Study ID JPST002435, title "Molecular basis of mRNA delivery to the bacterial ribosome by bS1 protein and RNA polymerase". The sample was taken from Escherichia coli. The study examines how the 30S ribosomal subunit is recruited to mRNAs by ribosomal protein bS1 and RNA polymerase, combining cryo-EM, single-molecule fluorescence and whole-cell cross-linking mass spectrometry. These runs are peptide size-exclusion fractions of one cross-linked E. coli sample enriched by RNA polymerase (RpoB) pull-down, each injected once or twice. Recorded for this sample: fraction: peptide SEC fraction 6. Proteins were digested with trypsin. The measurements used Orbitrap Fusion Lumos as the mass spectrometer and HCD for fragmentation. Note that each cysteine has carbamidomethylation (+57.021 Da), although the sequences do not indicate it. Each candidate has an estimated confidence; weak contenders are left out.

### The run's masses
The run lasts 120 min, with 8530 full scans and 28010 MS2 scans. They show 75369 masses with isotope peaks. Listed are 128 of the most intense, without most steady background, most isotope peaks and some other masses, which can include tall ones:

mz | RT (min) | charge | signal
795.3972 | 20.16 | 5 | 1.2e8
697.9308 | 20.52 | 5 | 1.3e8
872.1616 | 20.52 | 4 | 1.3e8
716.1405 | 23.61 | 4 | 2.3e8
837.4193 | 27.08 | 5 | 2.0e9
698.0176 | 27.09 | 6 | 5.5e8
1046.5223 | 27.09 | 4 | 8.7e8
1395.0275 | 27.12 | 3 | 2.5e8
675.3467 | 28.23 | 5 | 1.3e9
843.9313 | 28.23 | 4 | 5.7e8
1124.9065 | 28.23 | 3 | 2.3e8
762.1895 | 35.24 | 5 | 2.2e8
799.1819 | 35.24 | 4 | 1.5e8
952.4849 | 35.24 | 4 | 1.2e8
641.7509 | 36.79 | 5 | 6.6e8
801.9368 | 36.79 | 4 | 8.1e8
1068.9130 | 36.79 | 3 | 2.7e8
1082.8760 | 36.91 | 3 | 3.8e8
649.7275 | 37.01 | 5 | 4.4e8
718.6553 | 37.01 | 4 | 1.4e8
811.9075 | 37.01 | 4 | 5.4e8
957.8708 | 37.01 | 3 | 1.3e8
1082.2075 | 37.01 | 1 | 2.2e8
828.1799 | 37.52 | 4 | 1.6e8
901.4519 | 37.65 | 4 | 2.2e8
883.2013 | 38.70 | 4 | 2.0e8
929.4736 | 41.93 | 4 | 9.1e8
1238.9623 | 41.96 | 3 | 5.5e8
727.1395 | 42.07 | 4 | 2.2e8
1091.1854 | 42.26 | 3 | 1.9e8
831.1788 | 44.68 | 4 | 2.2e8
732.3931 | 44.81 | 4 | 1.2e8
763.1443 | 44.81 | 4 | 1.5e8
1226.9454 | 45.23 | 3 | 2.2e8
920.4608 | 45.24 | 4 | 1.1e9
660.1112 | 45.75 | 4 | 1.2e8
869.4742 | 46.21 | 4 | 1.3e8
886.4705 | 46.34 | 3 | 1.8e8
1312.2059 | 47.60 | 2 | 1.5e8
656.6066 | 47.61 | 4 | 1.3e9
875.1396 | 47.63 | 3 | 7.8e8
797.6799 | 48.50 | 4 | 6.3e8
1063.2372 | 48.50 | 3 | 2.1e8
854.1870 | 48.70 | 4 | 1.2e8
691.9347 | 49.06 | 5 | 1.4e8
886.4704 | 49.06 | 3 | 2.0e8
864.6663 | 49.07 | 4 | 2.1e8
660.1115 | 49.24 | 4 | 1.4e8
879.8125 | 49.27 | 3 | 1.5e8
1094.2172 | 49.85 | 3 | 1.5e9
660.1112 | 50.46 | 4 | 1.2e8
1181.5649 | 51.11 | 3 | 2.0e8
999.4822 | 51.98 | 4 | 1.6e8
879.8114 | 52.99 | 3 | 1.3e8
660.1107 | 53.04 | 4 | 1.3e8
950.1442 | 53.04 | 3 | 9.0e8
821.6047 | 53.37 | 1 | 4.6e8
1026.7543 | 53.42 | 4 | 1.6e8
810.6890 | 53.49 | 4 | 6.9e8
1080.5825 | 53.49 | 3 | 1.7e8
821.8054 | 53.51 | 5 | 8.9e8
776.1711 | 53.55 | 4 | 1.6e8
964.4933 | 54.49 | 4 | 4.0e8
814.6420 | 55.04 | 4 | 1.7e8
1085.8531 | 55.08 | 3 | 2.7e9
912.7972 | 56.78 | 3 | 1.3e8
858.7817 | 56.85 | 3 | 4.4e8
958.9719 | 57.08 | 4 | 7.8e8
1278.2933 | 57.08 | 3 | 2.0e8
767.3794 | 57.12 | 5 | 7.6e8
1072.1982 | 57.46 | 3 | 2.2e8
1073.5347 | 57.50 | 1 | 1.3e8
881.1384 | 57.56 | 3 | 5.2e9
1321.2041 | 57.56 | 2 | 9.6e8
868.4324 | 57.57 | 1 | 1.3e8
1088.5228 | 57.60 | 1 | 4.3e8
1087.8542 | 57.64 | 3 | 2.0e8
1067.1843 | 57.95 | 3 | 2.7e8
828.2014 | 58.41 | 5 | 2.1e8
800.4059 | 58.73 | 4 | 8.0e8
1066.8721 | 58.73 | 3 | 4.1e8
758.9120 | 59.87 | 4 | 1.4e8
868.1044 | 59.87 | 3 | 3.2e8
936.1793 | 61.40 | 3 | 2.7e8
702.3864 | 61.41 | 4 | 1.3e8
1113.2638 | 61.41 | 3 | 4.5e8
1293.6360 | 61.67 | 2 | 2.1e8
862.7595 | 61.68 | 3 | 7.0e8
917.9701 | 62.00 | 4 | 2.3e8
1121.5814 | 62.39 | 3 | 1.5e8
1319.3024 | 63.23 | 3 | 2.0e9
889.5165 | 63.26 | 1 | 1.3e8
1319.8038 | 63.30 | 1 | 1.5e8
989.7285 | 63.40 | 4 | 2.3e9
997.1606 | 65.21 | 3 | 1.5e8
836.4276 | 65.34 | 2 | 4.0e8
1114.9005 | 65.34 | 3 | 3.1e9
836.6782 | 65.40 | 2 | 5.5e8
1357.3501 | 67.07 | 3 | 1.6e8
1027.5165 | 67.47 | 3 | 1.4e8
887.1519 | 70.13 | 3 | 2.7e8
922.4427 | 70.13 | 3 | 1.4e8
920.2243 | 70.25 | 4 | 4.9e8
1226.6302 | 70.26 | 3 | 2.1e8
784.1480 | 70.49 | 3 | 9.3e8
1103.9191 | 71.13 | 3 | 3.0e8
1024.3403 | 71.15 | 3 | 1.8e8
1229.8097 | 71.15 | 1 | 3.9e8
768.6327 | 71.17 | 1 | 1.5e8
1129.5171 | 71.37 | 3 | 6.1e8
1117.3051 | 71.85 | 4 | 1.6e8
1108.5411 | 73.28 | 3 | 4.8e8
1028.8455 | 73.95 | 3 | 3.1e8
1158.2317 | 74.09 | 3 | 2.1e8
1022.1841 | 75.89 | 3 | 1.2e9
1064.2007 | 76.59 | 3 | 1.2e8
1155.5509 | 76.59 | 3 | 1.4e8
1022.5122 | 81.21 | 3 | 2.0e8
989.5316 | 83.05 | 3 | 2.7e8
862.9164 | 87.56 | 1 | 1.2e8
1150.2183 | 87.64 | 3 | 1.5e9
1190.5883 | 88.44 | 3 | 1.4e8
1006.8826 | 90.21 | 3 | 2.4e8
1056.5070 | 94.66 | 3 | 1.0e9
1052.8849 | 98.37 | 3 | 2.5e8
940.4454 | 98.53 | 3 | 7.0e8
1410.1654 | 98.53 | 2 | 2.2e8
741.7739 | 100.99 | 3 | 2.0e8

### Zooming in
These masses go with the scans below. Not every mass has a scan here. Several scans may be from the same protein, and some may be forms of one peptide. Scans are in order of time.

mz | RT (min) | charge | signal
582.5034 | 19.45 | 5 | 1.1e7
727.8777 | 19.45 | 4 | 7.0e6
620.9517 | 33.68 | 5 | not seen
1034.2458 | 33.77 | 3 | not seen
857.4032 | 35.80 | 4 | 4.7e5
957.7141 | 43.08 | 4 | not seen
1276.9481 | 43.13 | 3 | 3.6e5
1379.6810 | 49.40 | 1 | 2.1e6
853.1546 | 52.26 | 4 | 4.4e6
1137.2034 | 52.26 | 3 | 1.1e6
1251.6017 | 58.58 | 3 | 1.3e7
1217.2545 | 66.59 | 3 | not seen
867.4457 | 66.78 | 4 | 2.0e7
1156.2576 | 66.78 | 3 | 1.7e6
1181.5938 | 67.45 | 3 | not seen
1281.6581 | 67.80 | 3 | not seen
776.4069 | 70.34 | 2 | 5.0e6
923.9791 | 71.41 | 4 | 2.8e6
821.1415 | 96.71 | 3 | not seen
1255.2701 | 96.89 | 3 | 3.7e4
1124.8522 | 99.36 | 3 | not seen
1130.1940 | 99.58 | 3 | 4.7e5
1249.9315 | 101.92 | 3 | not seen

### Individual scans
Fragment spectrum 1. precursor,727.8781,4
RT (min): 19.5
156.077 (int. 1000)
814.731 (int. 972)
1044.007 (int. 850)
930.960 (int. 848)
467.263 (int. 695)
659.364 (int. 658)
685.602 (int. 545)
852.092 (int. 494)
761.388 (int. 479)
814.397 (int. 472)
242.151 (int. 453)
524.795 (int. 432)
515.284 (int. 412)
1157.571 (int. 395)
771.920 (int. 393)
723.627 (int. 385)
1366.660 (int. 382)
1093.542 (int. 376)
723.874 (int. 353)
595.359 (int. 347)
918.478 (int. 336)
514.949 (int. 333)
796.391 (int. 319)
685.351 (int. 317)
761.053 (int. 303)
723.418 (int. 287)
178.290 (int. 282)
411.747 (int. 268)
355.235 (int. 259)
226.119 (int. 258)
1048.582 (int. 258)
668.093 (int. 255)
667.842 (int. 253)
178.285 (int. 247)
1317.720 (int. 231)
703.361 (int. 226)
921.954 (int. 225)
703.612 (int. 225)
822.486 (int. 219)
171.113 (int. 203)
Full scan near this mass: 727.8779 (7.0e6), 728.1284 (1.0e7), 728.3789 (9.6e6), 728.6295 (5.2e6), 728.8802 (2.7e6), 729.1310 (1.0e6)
Sequence: VAALLCHDTFTHPQPTAPEVQKPTLH
Confidence: 99%
Source protein: UPF0149 protein YgfB (ygfB, P0A8C6)
Peak assignments: 156.077 is y1; 171.113 is b2; 226.119 is internal PQ; 242.151 is b3; 355.235 is b4; 411.747 is y7^2+; 467.263 is y4; 514.949 is y14^3+; 515.284 is y14^3+ 13C; 524.795 is y9^2+; 595.359 is y5; 659.364 is y12^2+; 685.351 is y24^4+; 685.602 is y24^4+ 13C; 723.418 is y6; 723.627 is parent-NH3^4+; 723.874 is parent-NH3^4+ 13C; 761.053 is y20^3+; 761.388 is y20^3+ 13C; 771.920 is y14^2+; 796.391 is b14^2+; 814.397 is y21^3+; 814.731 is y21^3+ 13C; 822.486 is y7; 852.092 is y22^3+; 918.478 is b25^3+; 921.954 is b17-H2O^2+; 930.960 is b17^2+; 1044.007 is b19^2+; 1048.582 is y9; 1093.542 is b20^2+; 1157.571 is b21^2+; 1317.720 is y12; 1366.660 is b12

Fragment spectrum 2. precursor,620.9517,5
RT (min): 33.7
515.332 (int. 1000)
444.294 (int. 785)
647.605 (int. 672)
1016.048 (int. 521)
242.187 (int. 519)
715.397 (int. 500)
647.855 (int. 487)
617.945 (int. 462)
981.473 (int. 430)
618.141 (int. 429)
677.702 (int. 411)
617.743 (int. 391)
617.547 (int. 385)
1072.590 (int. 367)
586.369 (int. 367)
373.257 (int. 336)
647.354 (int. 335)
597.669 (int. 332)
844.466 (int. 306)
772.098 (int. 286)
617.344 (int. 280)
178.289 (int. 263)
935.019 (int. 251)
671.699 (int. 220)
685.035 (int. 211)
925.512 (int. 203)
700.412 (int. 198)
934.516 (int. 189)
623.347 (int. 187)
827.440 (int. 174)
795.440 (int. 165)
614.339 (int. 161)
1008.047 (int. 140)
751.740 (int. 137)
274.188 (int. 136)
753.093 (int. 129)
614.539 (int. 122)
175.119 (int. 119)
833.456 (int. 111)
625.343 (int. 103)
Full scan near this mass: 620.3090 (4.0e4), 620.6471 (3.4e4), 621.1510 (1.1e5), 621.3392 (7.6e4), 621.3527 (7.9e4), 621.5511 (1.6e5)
Sequence: IPAHMIIIASHRPDITTYLLGSNAAAVVR
Confidence: 90%
Source protein: Universal stress protein F (uspF, P0A4P7)
Peak assignments: 175.119 is y1; 274.188 is y2; 373.257 is y3; 444.294 is y4; 515.332 is y5; 586.369 is y6; 617.547 is parent-NH3^5+; 617.743 is parent-NH3^5+ 13C; 617.945 is parent-NH3^5+ 13C2; 618.141 is parent-NH3^5+ 13C3; 623.347 is b17^3+; 677.702 is b18^3+; 700.412 is y7; 715.397 is b19^3+; 753.093 is b20^3+; 772.098 is b21^3+; 827.440 is y9-NH3; 844.466 is y9; 925.512 is b17-H2O^2+; 934.516 is b17^2+; 935.019 is b17^2+ 13C; 1016.048 is b18^2+; 1072.590 is b19^2+

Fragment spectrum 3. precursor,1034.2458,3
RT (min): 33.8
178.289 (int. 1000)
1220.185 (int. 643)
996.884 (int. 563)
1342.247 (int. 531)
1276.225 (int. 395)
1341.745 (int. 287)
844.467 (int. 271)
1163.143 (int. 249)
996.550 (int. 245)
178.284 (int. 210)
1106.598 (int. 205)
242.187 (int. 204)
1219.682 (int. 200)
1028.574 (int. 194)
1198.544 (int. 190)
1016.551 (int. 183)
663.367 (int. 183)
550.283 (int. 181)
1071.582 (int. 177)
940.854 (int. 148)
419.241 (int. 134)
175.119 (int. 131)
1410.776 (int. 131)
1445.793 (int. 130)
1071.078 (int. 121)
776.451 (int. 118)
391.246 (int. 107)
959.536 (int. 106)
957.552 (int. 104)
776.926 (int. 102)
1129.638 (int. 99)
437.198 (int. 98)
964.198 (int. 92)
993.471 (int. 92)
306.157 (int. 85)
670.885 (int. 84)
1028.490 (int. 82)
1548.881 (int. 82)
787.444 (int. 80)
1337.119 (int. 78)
Sequence: IPAHMIIIASHRPDITTYLLGSNAAAVVR
Confidence: 90%
Source protein: Universal stress protein F (uspF, P0A4P7)
Peak assignments: 175.119 is y1; 306.157 is internal PAH; 391.246 is a4; 419.241 is b4; 437.198 is internal PAHM; 550.283 is b5; 663.367 is b6; 670.885 is b12^2+; 776.451 is b7; 776.926 is b14^2+; 787.444 is y8; 844.467 is y9; 957.552 is y10; 964.198 is y27^3+; 996.550 is y28^3+; 996.884 is y28^3+ 13C; 1028.574 is parent-NH3^3+; 1071.078 is y20^2+; 1071.582 is y20^2+ 13C; 1106.598 is y21^2+; 1163.143 is y22^2+; 1219.682 is y23^2+; 1276.225 is y24^2+; 1341.745 is y25^2+; 1342.247 is y25^2+ 13C; 1445.793 is y27^2+; 1548.881 is y15

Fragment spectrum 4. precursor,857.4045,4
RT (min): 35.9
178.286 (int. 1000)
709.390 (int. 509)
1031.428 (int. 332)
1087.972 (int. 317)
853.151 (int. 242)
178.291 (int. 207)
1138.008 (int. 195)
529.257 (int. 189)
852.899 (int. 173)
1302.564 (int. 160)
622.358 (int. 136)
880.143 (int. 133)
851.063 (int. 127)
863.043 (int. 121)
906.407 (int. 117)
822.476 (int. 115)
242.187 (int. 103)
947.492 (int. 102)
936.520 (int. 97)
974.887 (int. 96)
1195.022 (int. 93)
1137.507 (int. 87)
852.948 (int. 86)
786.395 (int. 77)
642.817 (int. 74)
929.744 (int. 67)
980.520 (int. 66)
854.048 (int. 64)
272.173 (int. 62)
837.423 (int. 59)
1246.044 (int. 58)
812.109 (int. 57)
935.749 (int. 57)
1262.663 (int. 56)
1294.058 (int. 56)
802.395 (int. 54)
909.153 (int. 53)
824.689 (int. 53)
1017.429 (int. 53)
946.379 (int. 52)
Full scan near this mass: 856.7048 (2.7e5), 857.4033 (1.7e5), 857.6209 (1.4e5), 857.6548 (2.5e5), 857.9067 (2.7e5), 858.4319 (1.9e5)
Sequence: NDYDQTHTPM[Oxidation]FHQMEGLIVDTNISFTNLK selected as M+1
Confidence: 45%
Other candidates: NDYDQTHTPMFHQM[Oxidation]EGLIVDTNISFTNLK selected as M+1 (40%)
The peaks do not settle the modification site.
Source protein: Phenylalanine--tRNA ligase alpha subunit (pheS, P67037)
Peak assignments, taking the likeliest candidate: 242.187 is y2-H2O; 622.358 is y5; 709.390 is y6; 822.476 is y7; 852.899 is parent-NH3^4+; 853.151 is parent-NH3^4+ 13C; 906.407 is b23^3+; 936.520 is y8; 946.379 is b15^2+; 974.887 is b16^2+; 1031.428 is b17^2+; 1087.972 is b18^2+; 1137.507 is b19^2+; 1138.008 is b19^2+ 13C; 1195.022 is b20^2+; 1294.058 is b22-NH3^2+; 1302.564 is b22^2+

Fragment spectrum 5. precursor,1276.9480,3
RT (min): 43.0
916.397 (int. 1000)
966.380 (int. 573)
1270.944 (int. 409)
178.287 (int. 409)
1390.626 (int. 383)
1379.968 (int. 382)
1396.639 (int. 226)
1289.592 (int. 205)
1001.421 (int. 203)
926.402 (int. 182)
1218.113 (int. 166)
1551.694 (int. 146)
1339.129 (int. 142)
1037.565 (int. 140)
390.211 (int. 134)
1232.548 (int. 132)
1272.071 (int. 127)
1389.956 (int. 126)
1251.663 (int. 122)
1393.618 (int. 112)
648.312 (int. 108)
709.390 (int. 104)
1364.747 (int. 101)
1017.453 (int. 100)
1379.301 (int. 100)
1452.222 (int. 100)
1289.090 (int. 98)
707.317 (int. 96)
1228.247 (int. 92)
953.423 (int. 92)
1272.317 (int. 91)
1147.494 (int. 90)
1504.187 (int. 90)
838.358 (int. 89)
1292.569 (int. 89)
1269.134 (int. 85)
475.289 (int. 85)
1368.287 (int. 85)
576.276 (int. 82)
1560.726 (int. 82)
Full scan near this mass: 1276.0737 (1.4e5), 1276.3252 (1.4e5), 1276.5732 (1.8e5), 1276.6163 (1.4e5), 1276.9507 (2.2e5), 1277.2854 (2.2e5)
Sequence: VYRNDYDQTHTPMFHQMEGLIVDTNISFTNLK selected as M+1
Confidence: 90%
Source protein: Phenylalanine--tRNA ligase alpha subunit (pheS, P67037)
Peak assignments: 475.289 is y4; 648.312 is b5; 709.390 is y6; 926.402 is b7; 953.423 is b15^2+; 1017.453 is b16^2+; 1037.565 is y9; 1147.494 is b18^2+; 1218.113 is y21^2+; 1232.548 is b20^2+; 1251.663 is y11; 1270.944 is parent-NH3^3+; 1289.090 is b21^2+; 1289.592 is b21^2+ 13C; 1292.569 is b10; 1364.747 is y12; 1393.618 is b11

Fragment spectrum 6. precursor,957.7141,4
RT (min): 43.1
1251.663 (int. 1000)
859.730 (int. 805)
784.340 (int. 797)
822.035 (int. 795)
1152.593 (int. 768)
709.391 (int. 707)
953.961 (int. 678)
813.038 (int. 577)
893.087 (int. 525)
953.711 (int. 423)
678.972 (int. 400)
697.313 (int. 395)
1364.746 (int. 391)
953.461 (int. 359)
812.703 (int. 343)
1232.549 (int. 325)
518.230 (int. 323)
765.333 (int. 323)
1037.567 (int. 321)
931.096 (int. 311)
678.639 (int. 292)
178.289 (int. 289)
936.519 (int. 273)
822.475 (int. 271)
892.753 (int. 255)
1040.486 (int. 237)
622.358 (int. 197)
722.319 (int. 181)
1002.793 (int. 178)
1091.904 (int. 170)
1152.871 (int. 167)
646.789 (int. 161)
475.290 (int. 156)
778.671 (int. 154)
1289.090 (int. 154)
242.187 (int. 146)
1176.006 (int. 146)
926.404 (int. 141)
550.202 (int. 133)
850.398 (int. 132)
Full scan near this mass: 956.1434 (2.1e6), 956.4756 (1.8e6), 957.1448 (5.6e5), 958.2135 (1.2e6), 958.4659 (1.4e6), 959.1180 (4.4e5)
Sequence: VYRNDYDQTHTPMFHQMEGLIVDTNISFTNLK
Confidence: 99%
Source protein: Phenylalanine--tRNA ligase alpha subunit (pheS, P67037)
Peak assignments: 242.187 is y2-H2O; 475.290 is y4; 622.358 is y5; 646.789 is b10^2+; 678.639 is b16^3+; 678.972 is b16^3+ 13C; 697.313 is b11^2+; 709.391 is y6; 722.319 is b17^3+; 765.333 is b18^3+; 784.340 is b19^3+; 822.035 is b20^3+; 822.475 is y7; 859.730 is b21^3+; 892.753 is b22^3+; 893.087 is b22^3+ 13C; 926.404 is b7; 931.096 is b23^3+; 936.519 is y8; 953.461 is parent-NH3^4+; 953.711 is parent-NH3^4+ 13C; 953.961 is parent-NH3^4+ 13C2; 1002.793 is b25^3+; 1037.567 is y9; 1040.486 is b26^3+; 1152.593 is y10; 1176.006 is b19^2+; 1232.549 is b20^2+; 1251.663 is y11; 1289.090 is b21^2+; 1364.746 is y12

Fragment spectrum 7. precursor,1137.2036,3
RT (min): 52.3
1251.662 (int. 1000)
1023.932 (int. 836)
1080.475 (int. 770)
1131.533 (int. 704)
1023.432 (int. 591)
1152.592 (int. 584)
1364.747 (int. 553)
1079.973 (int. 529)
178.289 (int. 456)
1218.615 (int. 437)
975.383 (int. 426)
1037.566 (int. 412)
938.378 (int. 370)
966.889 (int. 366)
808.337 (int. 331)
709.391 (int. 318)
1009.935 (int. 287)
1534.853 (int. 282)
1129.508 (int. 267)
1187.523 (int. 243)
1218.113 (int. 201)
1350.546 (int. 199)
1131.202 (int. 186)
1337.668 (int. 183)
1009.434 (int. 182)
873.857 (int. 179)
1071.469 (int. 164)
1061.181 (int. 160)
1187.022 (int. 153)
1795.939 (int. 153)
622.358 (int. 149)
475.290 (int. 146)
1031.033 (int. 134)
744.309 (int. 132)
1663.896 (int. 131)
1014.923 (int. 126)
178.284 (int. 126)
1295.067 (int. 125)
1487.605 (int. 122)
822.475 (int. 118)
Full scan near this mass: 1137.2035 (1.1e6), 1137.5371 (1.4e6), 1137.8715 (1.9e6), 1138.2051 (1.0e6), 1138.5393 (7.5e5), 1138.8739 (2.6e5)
Relative to scan 6, the neutral mass is about 418.24 Da lighter. The peaks in common include that scan's y4, y5, y6, y7, y9, y10, y11 and y12. Shifted by that mass, divided by the ion's charge: scan 6's b19^2+ to 966.889 (b16^2+ here), b20^2+ to 1023.432 (b17^2+ here), b21^2+ to 1079.973 (b18^2+ here).
Sequence: NDYDQTHTPMFHQMEGLIVDTNISFTNLK
Confidence: 99%
Source protein: Phenylalanine--tRNA ligase alpha subunit (pheS, P67037)
Peak assignments: 475.290 is y4; 622.358 is y5; 709.391 is y6; 744.309 is b12^2+; 808.337 is b13^2+; 822.475 is y7; 873.857 is b14^2+; 938.378 is b15^2+; 966.889 is b16^2+; 975.383 is b8; 1014.923 is b17-NH3^2+; 1023.432 is b17^2+; 1023.932 is b17^2+ 13C; 1037.566 is y9; 1071.469 is b18-NH3^2+; 1079.973 is b18^2+; 1080.475 is b18^2+ 13C; 1129.508 is b19^2+; 1131.202 is parent-H2O^3+; 1131.533 is parent-NH3^3+; 1152.592 is y10; 1187.022 is b20^2+; 1187.523 is b20^2+ 13C; 1218.113 is y21^2+; 1218.615 is y21^2+ 13C; 1251.662 is y11; 1350.546 is b11; 1364.747 is y12; 1487.605 is b12; 1534.853 is y14; 1663.896 is y15

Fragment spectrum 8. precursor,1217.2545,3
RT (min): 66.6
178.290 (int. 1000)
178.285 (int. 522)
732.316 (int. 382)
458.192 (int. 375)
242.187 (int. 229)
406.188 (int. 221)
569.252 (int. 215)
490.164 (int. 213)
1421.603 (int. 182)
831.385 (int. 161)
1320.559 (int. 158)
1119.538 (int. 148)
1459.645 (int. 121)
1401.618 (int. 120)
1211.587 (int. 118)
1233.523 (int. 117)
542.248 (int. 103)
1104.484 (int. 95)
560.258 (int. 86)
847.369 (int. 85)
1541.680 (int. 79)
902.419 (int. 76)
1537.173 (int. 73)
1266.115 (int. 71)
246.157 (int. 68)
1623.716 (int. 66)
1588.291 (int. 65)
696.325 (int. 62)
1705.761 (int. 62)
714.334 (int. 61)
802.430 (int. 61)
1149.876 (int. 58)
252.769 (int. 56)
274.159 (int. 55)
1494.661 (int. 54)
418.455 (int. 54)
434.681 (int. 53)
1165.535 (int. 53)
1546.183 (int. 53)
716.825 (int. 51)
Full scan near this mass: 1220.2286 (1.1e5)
Sequence: DKATLTVDKSSSTAYMQLSSLTSEDSAVYYCAR selected as M+1
Confidence: 90%
Peak assignments: 246.157 is y2; 406.188 is y3; 569.252 is y4; 732.316 is y5; 831.385 is y6; 902.419 is y7; 1104.484 is y9; 1233.523 is y10; 1320.559 is y11; 1421.603 is y12

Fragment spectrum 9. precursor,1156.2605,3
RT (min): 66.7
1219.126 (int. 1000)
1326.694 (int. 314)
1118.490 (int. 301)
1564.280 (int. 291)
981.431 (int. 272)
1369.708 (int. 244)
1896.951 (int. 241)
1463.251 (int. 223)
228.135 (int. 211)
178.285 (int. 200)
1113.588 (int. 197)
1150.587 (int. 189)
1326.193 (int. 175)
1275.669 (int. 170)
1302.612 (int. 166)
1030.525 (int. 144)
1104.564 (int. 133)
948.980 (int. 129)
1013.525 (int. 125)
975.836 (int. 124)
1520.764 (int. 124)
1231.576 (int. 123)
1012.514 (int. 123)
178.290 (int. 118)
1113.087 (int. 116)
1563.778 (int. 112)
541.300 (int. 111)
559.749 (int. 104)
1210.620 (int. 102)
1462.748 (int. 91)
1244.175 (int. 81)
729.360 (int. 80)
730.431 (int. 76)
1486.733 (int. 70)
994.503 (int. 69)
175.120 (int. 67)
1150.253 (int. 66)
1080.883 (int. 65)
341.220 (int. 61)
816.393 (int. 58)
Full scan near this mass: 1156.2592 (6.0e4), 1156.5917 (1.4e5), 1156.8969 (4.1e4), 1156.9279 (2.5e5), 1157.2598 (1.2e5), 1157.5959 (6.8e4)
Sequence: GVALSDWSTLPDSLKPALEAIALHGTEENFER
Confidence: 90%
Source protein: Uncharacterized protein YecA (yecA, P0AD05)
Peak assignments: 175.120 is y1; 228.135 is b3; 341.220 is b4; 541.300 is internal PDSLK; 559.749 is y9^2+; 729.360 is b7; 816.393 is b8; 948.980 is y17^2+; 981.431 is y8; 1012.514 is b10-H2O; 1013.525 is b10-H2O 13C; 1030.525 is b10; 1104.564 is y20-NH3^2+; 1113.087 is y20^2+; 1113.588 is y20^2+ 13C; 1118.490 is y9; 1150.253 is parent-H2O^3+; 1150.587 is parent-NH3^3+; 1210.620 is y22-NH3^2+; 1219.126 is y22^2+; 1231.576 is y10; 1275.669 is y23^2+; 1302.612 is y11; 1326.193 is y24^2+; 1326.694 is y24^2+ 13C; 1369.708 is y25^2+; 1462.748 is y26^2+; 1463.251 is y26^2+ 13C; 1486.733 is y13; 1563.778 is y28^2+; 1564.280 is y28^2+ 13C; 1896.951 is y17

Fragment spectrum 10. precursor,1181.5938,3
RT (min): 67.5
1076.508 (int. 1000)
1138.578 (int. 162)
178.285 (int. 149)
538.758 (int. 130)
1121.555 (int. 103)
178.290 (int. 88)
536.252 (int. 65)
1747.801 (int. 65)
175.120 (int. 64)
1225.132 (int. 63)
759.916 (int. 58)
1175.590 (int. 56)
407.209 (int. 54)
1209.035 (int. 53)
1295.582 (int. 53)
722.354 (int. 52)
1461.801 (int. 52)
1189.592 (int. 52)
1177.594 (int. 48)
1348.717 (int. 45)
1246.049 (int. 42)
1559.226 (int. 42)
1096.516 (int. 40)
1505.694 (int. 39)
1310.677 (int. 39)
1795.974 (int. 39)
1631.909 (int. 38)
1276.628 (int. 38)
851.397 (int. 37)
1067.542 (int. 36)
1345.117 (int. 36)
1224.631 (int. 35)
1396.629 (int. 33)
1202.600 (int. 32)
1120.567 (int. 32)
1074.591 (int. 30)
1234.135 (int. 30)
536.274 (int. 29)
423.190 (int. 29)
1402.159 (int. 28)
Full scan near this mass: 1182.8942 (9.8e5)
Sequence: no confident match

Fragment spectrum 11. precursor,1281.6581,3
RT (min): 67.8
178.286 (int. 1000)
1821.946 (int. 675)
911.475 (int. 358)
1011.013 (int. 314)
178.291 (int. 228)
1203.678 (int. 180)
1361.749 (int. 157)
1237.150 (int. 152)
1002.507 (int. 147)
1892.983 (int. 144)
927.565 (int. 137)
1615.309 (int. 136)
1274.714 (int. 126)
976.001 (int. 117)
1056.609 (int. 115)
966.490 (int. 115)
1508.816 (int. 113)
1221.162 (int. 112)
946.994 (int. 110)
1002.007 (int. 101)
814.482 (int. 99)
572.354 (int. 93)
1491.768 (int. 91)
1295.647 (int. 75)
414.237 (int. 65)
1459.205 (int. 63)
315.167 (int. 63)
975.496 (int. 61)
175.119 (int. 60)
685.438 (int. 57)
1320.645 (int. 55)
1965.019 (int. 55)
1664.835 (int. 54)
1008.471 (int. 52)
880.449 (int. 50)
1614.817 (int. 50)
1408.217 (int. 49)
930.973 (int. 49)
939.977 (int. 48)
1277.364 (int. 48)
Sequence: LSNVTVGAGMVHEPVSQATAAPSEFSAFELELNALVR selected as M+1
Confidence: 90%
Source protein: Sulfate adenylyltransferase subunit 1 (cysN, Q8X7X7)
Peak assignments: 175.119 is y1; 315.167 is b3; 414.237 is b4; 572.354 is y5; 685.438 is y6; 814.482 is y7; 880.449 is b18-H2O^2+; 911.475 is y16^2+; 927.565 is y8; 930.973 is b19-H2O^2+; 939.977 is b19^2+; 946.994 is y17^2+; 966.490 is b20-H2O^2+; 975.496 is b20^2+; 976.001 is b20^2+ 13C; 1002.007 is b21-H2O^2+; 1002.507 is b21-NH3^2+; 1011.013 is b21^2+; 1056.609 is y9; 1203.678 is y10; 1274.714 is y11; 1295.647 is b13; 1361.749 is y12; 1491.768 is b15; 1508.816 is y13; 1614.817 is y31^2+; 1615.309 is y31^2+ 13C; 1821.946 is y16; 1892.983 is y17

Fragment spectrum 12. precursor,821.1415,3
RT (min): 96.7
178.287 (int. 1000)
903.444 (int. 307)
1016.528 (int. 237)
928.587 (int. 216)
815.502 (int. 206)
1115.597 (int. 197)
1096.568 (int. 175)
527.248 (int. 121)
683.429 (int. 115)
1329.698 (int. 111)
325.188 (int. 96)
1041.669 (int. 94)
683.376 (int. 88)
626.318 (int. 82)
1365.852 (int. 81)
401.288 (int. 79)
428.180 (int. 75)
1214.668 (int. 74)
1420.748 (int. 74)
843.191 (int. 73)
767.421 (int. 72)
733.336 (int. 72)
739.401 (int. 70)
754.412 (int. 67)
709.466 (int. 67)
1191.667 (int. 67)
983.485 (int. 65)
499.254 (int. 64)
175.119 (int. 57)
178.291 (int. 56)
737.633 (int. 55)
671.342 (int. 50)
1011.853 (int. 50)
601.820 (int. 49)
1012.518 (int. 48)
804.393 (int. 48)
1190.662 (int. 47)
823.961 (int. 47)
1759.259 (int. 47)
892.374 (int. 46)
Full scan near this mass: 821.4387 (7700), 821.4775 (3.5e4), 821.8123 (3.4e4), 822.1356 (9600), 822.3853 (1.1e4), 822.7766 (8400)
Sequence: LEQQALAGGDLPVQILSDVILLR
Confidence: 90%
Source protein: ATP-dependent DNA helicase YoaA (yoaA, P76257)
Peak assignments: 175.119 is y1; 325.188 is internal PVQ; 401.288 is y3; 499.254 is b4; 683.376 is b6; 683.429 is y12^2+; 754.412 is b7; 815.502 is y7; 928.587 is y8; 983.485 is b10; 1041.669 is y9; 1096.568 is b11; 1365.852 is y12; 1420.748 is b14

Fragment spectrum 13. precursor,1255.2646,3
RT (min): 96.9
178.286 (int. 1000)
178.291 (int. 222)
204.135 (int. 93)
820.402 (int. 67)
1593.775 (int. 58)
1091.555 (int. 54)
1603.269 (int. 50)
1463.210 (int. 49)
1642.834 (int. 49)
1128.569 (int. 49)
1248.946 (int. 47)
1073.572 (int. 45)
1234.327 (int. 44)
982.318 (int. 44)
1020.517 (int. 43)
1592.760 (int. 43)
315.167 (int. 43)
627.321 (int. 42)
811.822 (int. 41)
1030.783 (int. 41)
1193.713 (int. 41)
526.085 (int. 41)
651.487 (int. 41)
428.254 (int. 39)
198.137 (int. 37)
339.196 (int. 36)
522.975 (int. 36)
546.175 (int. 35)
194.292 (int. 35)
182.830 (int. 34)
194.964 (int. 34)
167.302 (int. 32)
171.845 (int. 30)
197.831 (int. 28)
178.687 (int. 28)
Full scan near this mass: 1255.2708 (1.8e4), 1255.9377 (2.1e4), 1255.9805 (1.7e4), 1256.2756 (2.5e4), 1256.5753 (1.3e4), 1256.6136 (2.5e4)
Sequence: NTVLMPSYVNIGAYVDEGTM[Oxidation]VDTWATVGSCAQIGK
Confidence: 30%
Other candidates: NTVLM[Oxidation]PSYVNIGAYVDEGTMVDTWATVGSCAQIGK (30%)
The peaks do not settle the modification site.
Source protein: 2,3,4,5-tetrahydropyridine-2,6-dicarboxylate N-succinyltransferase (dapD, Q8X8Y7), if the peptide is right
Peak assignments, taking the likeliest candidate: 204.135 is y2; 315.167 is b3; 428.254 is b4; 820.402 is y8; 1020.517 is y10; 1091.555 is y11

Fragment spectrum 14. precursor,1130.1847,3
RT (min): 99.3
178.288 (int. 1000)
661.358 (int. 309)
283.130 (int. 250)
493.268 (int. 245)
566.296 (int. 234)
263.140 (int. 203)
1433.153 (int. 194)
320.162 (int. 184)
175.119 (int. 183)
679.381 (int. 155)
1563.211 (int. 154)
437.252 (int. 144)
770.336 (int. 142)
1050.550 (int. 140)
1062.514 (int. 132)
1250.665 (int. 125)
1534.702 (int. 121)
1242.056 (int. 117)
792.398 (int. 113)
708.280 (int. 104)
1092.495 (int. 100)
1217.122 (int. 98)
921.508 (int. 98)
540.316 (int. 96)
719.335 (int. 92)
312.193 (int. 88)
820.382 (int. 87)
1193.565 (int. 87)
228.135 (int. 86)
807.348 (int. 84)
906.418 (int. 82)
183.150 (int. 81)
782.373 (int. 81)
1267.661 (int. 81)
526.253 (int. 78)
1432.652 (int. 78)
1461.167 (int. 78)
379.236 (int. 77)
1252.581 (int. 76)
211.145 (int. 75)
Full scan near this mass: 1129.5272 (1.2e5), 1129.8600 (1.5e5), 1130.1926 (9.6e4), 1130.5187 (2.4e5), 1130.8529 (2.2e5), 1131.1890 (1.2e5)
Sequence: NIAQLGYDEDEDQEELEM[Oxidation]SLEEIIEYVR
Confidence: 90%
Source protein: UPF0149 protein YgfB (ygfB, P0A8C6)
Peak assignments: 175.119 is y1; 228.135 is b2; 437.252 is y3; 540.316 is b5; 566.296 is y4; 679.381 is y5; 921.508 is y7; 1050.550 is y8; 1250.665 is y10

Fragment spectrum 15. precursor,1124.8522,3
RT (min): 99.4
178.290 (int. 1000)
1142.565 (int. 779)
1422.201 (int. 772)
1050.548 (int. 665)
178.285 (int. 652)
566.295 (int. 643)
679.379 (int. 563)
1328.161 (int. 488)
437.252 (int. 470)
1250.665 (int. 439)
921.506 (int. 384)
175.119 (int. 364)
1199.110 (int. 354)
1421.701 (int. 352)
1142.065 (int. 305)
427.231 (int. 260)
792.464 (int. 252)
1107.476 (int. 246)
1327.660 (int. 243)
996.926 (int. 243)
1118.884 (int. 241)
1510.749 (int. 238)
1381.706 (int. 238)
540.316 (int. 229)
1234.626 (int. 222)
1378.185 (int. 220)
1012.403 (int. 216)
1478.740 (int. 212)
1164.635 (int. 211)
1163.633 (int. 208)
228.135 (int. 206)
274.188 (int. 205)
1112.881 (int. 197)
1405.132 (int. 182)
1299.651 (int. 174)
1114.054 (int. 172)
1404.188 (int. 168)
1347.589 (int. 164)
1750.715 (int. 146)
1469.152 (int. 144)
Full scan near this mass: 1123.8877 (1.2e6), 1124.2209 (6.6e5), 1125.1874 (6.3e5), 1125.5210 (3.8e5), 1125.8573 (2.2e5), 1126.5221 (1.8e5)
Relative to scan 14, the neutral mass is about 16.00 Da lighter. Recurring here: that scan's b5, y1, y3, y4, y5, y7, y8 and y10.
Sequence: NIAQLGYDEDEDQEELEMSLEEIIEYVR
Confidence: 99%
Source protein: UPF0149 protein YgfB (ygfB, P0A8C6)
Peak assignments: 175.119 is y1; 228.135 is b2; 274.188 is y2; 427.231 is b4; 437.252 is y3; 540.316 is b5; 566.295 is y4; 679.379 is y5; 792.464 is y6; 921.506 is y7; 1050.548 is y8; 1163.633 is y9; 1164.635 is y9 13C; 1250.665 is y10; 1381.706 is y11; 1510.749 is y12

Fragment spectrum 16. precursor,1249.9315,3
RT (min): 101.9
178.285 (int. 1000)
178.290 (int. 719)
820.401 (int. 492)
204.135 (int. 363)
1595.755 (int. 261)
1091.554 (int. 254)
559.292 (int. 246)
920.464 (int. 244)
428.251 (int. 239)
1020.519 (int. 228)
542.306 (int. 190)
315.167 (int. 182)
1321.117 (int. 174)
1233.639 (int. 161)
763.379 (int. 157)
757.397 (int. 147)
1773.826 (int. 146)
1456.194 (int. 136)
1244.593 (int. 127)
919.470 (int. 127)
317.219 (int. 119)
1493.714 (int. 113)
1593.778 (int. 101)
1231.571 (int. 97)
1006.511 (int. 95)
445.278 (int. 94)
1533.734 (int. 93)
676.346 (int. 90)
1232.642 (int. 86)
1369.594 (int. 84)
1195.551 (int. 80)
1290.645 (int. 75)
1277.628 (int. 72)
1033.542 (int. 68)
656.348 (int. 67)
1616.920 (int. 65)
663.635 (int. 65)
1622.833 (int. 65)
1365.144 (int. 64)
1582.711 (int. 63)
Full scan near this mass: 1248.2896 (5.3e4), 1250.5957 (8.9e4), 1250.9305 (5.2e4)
Sequence: NTVLMPSYVNIGAYVDEGTMVDTWATVGSCAQIGK
Confidence: 99%
Source protein: 2,3,4,5-tetrahydropyridine-2,6-dicarboxylate N-succinyltransferase (dapD, Q8X8Y7)
Peak assignments: 204.135 is y2; 315.167 is b3; 317.219 is y3; 428.251 is b4; 445.278 is y4; 559.292 is b5; 656.348 is b6; 676.346 is y6; 763.379 is y7; 820.401 is y8; 919.470 is y9; 1020.519 is y10; 1091.554 is y11; 1232.642 is b11; 1277.628 is y12; 1493.714 is y14; 1622.833 is b15

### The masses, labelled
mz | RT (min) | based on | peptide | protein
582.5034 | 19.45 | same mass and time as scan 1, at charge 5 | VAALLCHDTFTHPQPTAPEVQKPTLH | ygfB
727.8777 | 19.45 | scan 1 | VAALLCHDTFTHPQPTAPEVQKPTLH | ygfB
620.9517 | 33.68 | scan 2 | IPAHMIIIASHRPDITTYLLGSNAAAVVR | uspF
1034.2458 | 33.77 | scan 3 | IPAHMIIIASHRPDITTYLLGSNAAAVVR | uspF
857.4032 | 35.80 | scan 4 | NDYDQTHTPM[Oxidation]FHQMEGLIVDTNISFTNLK selected as M+1 (site uncertain) | pheS
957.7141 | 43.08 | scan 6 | VYRNDYDQTHTPMFHQMEGLIVDTNISFTNLK | pheS
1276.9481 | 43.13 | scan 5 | VYRNDYDQTHTPMFHQMEGLIVDTNISFTNLK selected as M+1 | pheS
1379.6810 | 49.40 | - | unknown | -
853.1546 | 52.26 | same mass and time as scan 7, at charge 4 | NDYDQTHTPMFHQMEGLIVDTNISFTNLK | pheS
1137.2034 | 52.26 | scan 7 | NDYDQTHTPMFHQMEGLIVDTNISFTNLK | pheS
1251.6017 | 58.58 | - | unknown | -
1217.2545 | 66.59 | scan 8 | DKATLTVDKSSSTAYMQLSSLTSEDSAVYYCAR selected as M+1 | -
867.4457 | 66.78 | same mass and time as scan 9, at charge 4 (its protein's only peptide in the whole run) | GVALSDWSTLPDSLKPALEAIALHGTEENFER | yecA (rests on one peptide)
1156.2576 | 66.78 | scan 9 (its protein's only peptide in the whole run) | GVALSDWSTLPDSLKPALEAIALHGTEENFER | yecA (rests on one peptide)
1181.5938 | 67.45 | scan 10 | unknown | -
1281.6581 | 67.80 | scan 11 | LSNVTVGAGMVHEPVSQATAAPSEFSAFELELNALVR selected as M+1 | cysN
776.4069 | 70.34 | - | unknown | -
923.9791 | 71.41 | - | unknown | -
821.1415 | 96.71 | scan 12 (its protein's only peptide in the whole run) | LEQQALAGGDLPVQILSDVILLR | yoaA (rests on one peptide)
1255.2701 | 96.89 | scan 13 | NTVLMPSYVNIGAYVDEGTM[Oxidation]VDTWATVGSCAQIGK (only a guess) | dapD, if the peptide is right
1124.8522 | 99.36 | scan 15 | NIAQLGYDEDEDQEELEMSLEEIIEYVR | ygfB
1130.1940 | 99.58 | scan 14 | NIAQLGYDEDEDQEELEM[Oxidation]SLEEIIEYVR | ygfB
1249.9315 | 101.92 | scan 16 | NTVLMPSYVNIGAYVDEGTMVDTWATVGSCAQIGK | dapD

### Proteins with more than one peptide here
- Scans 1, 14 and 15: 2 peptides of UPF0149 protein YgfB (ygfB, P0A8C6). These scans cover residues 139-192 of its 192 residues.
- Scans 4, 5, 6 and 7: 2 peptides of Phenylalanine--tRNA ligase alpha subunit (pheS, P67037). These scans cover residues 193-224 of its 327 residues.